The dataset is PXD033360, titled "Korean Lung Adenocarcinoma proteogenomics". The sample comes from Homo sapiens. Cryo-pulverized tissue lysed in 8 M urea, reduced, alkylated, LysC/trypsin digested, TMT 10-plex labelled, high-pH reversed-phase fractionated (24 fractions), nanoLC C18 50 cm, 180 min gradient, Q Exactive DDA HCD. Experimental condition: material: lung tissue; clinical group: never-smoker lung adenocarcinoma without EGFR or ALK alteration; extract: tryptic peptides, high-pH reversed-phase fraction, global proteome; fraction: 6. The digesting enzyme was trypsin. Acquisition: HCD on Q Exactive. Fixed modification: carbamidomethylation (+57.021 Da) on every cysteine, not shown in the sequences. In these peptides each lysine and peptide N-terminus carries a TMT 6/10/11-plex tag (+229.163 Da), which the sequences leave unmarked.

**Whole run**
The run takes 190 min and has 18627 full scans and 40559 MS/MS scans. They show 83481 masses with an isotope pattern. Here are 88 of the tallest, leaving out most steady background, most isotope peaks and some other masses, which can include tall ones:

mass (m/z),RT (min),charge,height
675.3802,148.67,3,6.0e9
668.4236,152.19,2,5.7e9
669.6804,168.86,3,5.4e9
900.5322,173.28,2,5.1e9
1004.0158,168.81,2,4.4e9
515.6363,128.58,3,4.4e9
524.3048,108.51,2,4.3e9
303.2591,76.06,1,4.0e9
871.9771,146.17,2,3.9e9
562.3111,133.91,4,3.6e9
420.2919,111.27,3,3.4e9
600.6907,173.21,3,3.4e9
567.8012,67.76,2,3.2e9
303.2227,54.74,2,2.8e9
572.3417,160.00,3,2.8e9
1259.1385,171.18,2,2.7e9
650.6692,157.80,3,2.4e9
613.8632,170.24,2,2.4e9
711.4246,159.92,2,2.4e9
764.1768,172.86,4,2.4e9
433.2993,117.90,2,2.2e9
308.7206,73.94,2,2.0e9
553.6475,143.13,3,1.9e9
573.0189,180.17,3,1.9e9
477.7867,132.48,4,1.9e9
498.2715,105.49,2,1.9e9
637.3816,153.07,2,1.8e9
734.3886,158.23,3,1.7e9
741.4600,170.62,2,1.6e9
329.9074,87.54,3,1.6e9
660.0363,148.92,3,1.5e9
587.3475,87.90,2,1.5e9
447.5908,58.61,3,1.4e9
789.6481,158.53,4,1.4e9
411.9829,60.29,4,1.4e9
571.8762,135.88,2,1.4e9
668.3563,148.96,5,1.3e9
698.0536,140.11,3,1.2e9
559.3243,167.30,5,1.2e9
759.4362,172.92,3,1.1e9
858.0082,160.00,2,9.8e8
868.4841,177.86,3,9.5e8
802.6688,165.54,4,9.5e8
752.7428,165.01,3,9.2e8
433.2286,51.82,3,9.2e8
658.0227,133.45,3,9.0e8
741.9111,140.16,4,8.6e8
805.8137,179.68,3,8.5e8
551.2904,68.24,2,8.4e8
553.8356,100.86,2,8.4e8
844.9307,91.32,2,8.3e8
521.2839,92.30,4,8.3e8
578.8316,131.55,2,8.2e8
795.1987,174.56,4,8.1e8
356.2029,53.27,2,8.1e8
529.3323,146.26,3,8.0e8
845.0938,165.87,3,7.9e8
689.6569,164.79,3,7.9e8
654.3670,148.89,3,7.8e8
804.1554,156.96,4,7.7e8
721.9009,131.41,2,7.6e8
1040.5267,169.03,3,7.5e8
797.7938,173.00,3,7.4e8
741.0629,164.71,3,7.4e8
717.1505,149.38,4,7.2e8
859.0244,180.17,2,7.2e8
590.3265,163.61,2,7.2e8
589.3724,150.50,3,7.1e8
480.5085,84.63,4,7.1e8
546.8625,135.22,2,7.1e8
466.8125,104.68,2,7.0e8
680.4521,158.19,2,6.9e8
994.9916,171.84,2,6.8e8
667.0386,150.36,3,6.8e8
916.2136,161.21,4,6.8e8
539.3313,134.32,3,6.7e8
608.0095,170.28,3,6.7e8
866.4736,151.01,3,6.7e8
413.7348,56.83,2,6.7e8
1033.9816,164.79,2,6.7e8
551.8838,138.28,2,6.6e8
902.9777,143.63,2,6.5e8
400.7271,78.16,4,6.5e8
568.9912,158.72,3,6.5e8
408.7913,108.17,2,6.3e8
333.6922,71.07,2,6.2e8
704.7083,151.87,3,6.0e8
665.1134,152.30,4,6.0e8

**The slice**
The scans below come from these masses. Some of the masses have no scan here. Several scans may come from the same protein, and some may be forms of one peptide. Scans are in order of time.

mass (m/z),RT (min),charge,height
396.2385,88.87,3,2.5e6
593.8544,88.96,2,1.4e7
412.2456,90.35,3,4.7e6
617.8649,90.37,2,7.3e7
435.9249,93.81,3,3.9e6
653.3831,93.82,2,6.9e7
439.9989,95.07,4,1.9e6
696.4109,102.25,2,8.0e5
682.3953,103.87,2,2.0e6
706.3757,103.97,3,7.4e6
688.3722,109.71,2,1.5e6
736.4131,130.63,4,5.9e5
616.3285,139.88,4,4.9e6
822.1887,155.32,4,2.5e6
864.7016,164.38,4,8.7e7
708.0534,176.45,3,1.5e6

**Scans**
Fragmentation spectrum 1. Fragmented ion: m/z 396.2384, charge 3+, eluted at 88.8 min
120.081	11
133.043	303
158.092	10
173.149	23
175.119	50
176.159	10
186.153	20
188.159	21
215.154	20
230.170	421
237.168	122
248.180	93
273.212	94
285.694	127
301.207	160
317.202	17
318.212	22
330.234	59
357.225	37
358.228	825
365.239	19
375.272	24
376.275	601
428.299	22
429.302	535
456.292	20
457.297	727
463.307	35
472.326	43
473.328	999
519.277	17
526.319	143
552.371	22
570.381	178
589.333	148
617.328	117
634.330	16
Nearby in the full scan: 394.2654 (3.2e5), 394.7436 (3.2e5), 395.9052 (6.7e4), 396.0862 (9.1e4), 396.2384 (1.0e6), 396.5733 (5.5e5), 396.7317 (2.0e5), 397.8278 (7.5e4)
Rank 1: AGVCPPK
Probability correct: 99%
From: Antileukoproteinase (SLPI, P03973)
What each peak is:
mz,ion
133.04,immonium C(cam)
230.17,whole tag
237.17,y2++
273.21,a1+
285.69,y3++
301.21,b1+
330.23,a2+
358.23,b2+
376.28,y1+
429.30,a3+
457.30,b3+
473.33,y2+
552.37,y3-H2O+
570.38,y3+
589.33,a4+
617.33,b4+

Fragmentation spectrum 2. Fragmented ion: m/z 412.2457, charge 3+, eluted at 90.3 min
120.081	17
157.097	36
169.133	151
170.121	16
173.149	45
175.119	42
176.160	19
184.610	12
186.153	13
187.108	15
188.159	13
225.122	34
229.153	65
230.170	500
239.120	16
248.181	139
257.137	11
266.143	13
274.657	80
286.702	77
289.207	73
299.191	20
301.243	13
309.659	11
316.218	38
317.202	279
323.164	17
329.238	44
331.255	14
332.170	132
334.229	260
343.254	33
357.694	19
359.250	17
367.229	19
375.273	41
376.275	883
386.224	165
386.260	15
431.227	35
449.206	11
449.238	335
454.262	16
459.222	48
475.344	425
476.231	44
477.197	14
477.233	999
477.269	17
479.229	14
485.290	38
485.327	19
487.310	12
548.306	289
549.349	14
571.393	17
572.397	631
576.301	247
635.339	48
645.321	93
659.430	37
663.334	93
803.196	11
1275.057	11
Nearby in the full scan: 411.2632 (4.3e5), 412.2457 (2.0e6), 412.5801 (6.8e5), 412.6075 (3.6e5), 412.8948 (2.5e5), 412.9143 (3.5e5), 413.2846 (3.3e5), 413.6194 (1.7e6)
Rank 1: SCVSPVK
Probability correct: 99%
From: Antileukoproteinase (SLPI, P03973)
What each peak is:
mz,ion
187.11,internal VS
230.17,whole tag
286.70,y3++
289.21,a1+
317.20,b1+
359.25,y1-NH3+
376.28,y1+
449.24,a2+
459.22,b2-H2O+
475.34,y2+
477.23,b2+
548.31,a3+
572.40,y3+
576.30,b3+
635.34,a4+
645.32,b4-H2O+
659.43,y4+
663.33,b4+

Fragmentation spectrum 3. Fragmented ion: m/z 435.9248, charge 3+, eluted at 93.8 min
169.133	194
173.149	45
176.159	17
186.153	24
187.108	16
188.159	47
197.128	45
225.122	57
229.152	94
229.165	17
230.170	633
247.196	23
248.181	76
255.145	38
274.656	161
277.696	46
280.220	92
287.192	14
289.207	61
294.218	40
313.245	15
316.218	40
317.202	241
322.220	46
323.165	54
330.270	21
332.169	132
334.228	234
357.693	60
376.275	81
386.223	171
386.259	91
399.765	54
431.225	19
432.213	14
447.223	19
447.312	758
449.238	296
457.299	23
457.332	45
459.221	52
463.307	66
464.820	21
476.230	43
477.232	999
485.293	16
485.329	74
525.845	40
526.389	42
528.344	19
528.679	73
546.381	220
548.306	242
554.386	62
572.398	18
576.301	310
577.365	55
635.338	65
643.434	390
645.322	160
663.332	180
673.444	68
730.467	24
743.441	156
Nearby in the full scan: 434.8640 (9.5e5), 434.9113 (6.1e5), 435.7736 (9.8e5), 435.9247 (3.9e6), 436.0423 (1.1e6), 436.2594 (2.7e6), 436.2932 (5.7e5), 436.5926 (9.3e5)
Relative to scan 2, this peptide measures about 71.04 Da heavier. Shared peaks include that scan's b1+, b2+, b3+ and b4+. Moved by the same mass, divided by the ion's charge: scan 2's y1+ to 447.31 (y2+ here), y2+ to 546.38 (y3+ here), y3+ to 643.43 (y4+ here), y3++ to 322.22 (y4++ here), y4+ to 730.47 (y5+ here).
Rank 1: SCVSPVKA
Probability correct: 99%
From: Antileukoproteinase (SLPI, P03973)
What each peak is:
mz,ion
169.13,internal PV-CO
187.11,internal VS
197.13,internal PV
230.17,whole tag
289.21,a1+
317.20,b1+
322.22,y4++
447.31,y2+
449.24,a2+
457.33,internal VK
459.22,b2-H2O+
477.23,b2+
546.38,y3+
548.31,a3+
554.39,internal PVK
576.30,b3+
635.34,a4+
643.43,y4+
645.32,b4-H2O+
663.33,b4+
730.47,y5+

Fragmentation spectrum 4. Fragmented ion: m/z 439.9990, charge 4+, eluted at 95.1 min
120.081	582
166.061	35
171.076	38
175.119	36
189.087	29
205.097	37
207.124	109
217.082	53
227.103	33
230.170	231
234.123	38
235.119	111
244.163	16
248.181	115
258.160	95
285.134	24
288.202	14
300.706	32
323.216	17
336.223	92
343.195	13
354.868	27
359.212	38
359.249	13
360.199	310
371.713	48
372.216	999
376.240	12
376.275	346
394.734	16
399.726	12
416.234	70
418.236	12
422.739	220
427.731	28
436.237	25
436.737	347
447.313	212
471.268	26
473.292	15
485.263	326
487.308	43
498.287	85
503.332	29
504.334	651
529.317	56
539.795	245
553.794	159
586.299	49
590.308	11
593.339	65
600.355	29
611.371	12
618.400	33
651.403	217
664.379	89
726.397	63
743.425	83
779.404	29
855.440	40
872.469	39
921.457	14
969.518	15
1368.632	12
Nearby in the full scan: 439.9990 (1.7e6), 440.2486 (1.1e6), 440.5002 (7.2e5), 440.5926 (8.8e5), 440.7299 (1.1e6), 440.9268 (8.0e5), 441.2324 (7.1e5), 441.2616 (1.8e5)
Rank 1: ERLDEPHFGAK
Probability correct: 99%
From: Protein phosphatase 1L (PPM1L, Q5SGD2)
What each peak is:
mz,ion
120.08,immonium F
205.10,internal FG
207.12,internal PH-CO
227.10,internal EP
230.17,whole tag
235.12,internal PH
258.16,b2++
285.13,internal HF
359.21,b1+
359.25,y1-NH3+
372.22,b4++
376.28,y1+
394.73,y5++
427.73,b5-H2O++
436.74,b5++
447.31,y2+
485.26,b6++
487.31,y3-NH3+
498.29,b2-NH3+
504.33,y3+
553.79,b7++
611.37,b3-NH3+
651.40,y4+
726.40,b4-NH3+
743.43,b4+
855.44,b5-NH3+
872.47,b5+
969.52,b6+

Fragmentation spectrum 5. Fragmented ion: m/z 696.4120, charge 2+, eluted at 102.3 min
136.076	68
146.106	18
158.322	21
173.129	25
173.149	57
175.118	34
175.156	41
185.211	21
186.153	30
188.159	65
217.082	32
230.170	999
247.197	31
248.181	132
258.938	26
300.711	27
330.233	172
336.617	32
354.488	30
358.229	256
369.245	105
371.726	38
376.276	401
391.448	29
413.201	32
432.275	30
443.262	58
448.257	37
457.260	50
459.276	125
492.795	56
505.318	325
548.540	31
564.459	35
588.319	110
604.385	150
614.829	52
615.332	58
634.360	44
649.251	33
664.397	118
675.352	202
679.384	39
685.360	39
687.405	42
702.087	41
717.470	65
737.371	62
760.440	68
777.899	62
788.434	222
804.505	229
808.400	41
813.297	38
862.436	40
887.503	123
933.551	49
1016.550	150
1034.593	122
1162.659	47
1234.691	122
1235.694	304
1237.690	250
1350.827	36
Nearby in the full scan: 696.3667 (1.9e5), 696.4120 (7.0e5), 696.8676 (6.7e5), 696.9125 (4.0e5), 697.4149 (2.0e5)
Rank 1: QTESLVEK
Probability correct: 99%
From: Condensin complex subunit 1 (NCAPD2, Q15021)
What each peak is:
mz,ion
217.08,internal ES
230.17,whole tag
330.23,a1+
358.23,b1+
376.28,y1+
459.28,b2+
505.32,y2+
588.32,b3+
604.39,y3+
675.35,b4+
687.41,prec-H2O++
717.47,y4+
760.44,a5+
788.43,b5+
804.51,y5+
887.50,b6+
933.55,y6+
1016.55,b7+
1034.59,y7+

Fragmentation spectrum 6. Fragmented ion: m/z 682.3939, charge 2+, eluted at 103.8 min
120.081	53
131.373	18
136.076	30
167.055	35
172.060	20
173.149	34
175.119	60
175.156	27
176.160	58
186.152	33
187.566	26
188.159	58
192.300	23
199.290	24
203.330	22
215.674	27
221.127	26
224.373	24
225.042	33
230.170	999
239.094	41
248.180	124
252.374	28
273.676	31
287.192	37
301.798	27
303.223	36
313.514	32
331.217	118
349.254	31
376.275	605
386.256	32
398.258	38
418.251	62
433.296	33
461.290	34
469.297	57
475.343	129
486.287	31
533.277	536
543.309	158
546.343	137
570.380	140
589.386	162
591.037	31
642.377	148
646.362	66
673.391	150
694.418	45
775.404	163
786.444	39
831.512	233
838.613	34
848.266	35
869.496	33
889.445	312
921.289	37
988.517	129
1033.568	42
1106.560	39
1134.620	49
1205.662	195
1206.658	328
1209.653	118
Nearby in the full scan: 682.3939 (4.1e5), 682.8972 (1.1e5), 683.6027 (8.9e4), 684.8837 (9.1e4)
Rank 1: TSN(deam)LENVK
Probability correct: 99%
From: Histamine N-methyltransferase (HNMT, P50135)
What each peak is:
mz,ion
230.17,whole tag
303.22,a1+
331.22,b1+
376.28,y1+
418.25,b2+
475.34,y2+
533.28,b3+
589.39,y3+
646.36,b4+
673.39,prec-H2O++
775.40,b5+
831.51,y5+
889.45,b6+
988.52,b7+
1033.57,y7+

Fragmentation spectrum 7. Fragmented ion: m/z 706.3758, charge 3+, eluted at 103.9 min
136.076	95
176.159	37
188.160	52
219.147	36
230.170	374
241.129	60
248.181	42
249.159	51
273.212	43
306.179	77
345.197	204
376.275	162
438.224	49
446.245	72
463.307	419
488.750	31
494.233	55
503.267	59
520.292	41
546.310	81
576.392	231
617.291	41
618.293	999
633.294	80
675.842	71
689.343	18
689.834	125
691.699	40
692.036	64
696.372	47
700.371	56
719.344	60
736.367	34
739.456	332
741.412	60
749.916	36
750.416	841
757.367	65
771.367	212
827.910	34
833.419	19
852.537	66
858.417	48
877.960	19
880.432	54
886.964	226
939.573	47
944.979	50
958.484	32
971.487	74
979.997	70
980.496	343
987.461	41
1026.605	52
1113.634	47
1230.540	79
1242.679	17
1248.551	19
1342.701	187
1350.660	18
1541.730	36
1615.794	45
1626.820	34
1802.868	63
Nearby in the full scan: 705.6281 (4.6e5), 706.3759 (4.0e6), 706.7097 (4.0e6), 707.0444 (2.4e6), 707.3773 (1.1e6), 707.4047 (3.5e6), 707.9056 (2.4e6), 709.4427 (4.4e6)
Rank 1: DTGDTRESSSIYISK
Probability correct: 99%
From: UDP-glucose 6-dehydrogenase (UGDH, O60701)
What each peak is:
mz,ion
136.08,immonium Y
230.17,whole tag
345.20,b1+
376.28,y1+
438.22,b6++
446.25,b2+
463.31,y2+
494.23,b7-NH3++
503.27,b3+
576.39,y3+
618.29,b4+
633.29,b10++
689.83,b11++
700.37,prec-H2O+++
719.34,b5+
739.46,y4+
741.41,y11-H2O++
750.42,y11++
771.37,b12++
827.91,b13++
852.54,y5+
858.42,b6-NH3+
877.96,y14-H2O++
886.96,y14++
939.57,y6+
987.46,b7-NH3+
1026.61,y7+
1113.63,y8+
1242.68,y9+
1248.55,b10-NH3+
1541.73,b12+

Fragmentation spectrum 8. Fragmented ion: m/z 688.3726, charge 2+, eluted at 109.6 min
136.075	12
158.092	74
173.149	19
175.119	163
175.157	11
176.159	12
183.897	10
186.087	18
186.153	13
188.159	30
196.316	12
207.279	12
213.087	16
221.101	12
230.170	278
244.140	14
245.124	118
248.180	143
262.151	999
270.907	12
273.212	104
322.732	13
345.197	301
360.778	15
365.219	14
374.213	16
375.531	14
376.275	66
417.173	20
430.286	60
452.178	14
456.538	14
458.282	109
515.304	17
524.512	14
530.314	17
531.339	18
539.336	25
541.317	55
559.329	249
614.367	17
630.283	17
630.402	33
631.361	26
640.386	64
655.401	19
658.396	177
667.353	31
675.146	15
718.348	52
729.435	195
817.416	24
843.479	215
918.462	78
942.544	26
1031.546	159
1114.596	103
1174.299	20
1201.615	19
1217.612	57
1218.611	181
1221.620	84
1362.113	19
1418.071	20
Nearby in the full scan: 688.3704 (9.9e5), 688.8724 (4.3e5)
Rank 1: DLTVANVGDSR
Probability correct: 99%
From: Protein phosphatase 1L (PPM1L, Q5SGD2)
What each peak is:
mz,ion
158.09,y1-NH3+
175.12,y1+
186.09,internal AN
230.17,whole tag
244.14,y2-H2O+
245.12,y2-NH3+
262.15,y2+
345.20,b1+
417.17,y4-NH3+
430.29,a2+
458.28,b2+
531.34,a3+
541.32,b3-H2O+
559.33,b3+
630.28,y6-NH3+
630.40,a4+
640.39,b4-H2O+
658.40,b4+
718.35,y7+
729.44,b5+
817.42,y8+
843.48,b6+
918.46,y9+
942.54,b7+
1031.55,y10+
1114.60,b9+
1201.62,b10+

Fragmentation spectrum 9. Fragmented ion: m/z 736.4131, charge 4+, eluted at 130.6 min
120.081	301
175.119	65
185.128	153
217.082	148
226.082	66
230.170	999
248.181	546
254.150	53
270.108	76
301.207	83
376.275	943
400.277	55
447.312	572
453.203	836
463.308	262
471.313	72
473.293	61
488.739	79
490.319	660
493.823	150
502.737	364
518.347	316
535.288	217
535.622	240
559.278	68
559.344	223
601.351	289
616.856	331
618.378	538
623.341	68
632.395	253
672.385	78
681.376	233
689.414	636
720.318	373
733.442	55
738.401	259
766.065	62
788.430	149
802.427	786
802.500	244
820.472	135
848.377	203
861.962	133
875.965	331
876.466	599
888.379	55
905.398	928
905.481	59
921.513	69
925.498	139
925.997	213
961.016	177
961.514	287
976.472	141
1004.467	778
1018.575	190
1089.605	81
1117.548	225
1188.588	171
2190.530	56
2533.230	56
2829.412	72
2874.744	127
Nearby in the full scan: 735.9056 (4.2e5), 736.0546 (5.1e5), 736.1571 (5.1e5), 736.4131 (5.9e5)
Rank 1: AVATGKMDENQFVAVTSTNAAK picked at isotope +2
Probability correct: 90%
From: Dihydropyrimidinase-related protein 3 (DPYSL3, Q14195) (or a close relative)
What each peak is:
mz,ion
120.08,immonium F
230.17,whole tag
301.21,b1+
376.28,y1+
400.28,b2+
447.31,y2+
471.31,b3+
493.82,b6++
518.35,y3+
559.34,b7++
616.86,b8++
632.40,y4+
681.38,b9++
733.44,y5+
738.40,b10++
802.43,b11++
820.47,y6+
875.97,b12++
876.47,b12++ isotope
921.51,y7+
925.50,b13++
926.00,b13++ isotope
961.02,b14++
961.51,b14++ isotope

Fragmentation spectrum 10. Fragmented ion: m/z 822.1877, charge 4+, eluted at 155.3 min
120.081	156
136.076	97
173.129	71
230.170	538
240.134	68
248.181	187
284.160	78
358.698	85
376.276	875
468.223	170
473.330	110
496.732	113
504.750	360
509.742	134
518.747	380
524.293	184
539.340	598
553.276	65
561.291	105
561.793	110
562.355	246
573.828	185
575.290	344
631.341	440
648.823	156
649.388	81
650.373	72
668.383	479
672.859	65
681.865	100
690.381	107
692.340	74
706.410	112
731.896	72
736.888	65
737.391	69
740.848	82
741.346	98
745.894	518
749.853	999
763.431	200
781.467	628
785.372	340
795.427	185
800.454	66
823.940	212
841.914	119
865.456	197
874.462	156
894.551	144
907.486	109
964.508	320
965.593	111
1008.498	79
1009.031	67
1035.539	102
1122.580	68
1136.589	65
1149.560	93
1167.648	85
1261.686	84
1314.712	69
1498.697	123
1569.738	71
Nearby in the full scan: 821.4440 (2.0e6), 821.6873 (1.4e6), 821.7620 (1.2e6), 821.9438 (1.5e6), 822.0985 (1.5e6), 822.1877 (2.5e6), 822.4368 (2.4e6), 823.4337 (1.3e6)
Rank 1: SRQDLFAVDTQVGTVTSLTAGGSGGSWK picked at isotope +2
Probability correct: 99%
From: Acylamino-acid-releasing enzyme (APEH, P13798)
What each peak is:
mz,ion
120.08,immonium F
230.17,whole tag
358.70,b4++
376.28,y1+
524.29,b7++
562.36,y2+
573.83,b8++
631.34,b9++
649.39,y3+
672.86,b10-H2O++
681.87,b10++
706.41,y4+
736.89,b11-H2O++
737.39,b11-H2O++ isotope
745.89,b11++
763.43,y5+
795.43,b12++
823.94,b13++
865.46,b14-H2O++
874.46,b14++
907.49,y7+
964.51,y8+
1009.03,b17-H2O++
1035.54,y9+
1136.59,y10+
1261.69,b9+

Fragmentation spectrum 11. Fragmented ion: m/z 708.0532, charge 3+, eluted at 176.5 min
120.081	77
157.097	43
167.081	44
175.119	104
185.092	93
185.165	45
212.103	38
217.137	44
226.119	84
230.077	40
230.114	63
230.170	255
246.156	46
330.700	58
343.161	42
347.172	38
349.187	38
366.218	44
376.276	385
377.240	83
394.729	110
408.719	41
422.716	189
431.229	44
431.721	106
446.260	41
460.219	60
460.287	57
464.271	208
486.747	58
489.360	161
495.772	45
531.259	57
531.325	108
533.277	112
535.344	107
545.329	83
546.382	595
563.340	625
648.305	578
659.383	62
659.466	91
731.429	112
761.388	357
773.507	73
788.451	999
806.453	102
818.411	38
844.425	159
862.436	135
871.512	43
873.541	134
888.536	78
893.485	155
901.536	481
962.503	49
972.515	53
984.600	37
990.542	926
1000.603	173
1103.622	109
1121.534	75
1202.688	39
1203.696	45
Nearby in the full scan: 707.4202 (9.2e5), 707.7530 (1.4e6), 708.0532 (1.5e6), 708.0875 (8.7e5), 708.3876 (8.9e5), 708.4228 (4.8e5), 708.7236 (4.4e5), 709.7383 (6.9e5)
Rank 1: TSDDLTQMLDNLGLK
Probability correct: 99%
From: Histamine N-methyltransferase (HNMT, P50135)
What each peak is:
mz,ion
230.17,whole tag
343.16,internal LDN
376.28,y1+
489.36,y2+
533.28,b3+
546.38,y3+
648.31,b4+
659.47,y4+
761.39,b5+
773.51,y5+
844.43,b6-H2O+
862.44,b6+
871.51,y6-NH3+
888.54,y6+
984.60,y7-NH3+
1121.53,b8+

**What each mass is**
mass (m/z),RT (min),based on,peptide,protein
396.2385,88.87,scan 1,AGVCPPK,SLPI
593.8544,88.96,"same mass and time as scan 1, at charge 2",AGVCPPK,SLPI
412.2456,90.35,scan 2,SCVSPVK,SLPI
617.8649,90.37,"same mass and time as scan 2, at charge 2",SCVSPVK,SLPI
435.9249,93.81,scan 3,SCVSPVKA,SLPI
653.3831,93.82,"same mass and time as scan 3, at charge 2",SCVSPVKA,SLPI
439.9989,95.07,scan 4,ERLDEPHFGAK,PPM1L
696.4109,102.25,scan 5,QTESLVEK,NCAPD2
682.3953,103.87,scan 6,TSN(deam)LENVK,HNMT
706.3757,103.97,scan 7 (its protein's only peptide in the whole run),DTGDTRESSSIYISK,UGDH (rests on one peptide)
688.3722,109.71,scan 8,DLTVANVGDSR,PPM1L
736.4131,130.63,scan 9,AVATGKMDENQFVAVTSTNAAK picked at isotope +2,DPYSL3 (or a close relative)
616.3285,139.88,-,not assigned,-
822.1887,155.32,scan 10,SRQDLFAVDTQVGTVTSLTAGGSGGSWK picked at isotope +2,APEH
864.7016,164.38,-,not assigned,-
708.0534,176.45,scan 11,TSDDLTQMLDNLGLK,HNMT

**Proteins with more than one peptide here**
- Scans 1, 2 and 3: 3 peptides of Antileukoproteinase (SLPI, P03973). These scans cover residues 32-38 and 125-132 of its 132 residues.
- Scans 4 and 8: 2 peptides of Protein phosphatase 1L (PPM1L, Q5SGD2). These scans cover residues 204-214 and 319-329 of its 360 residues.
- Scans 6 and 11: 2 peptides of Histamine N-methyltransferase (HNMT, P50135). These scans cover residues 105-112 and 200-214 of its 292 residues.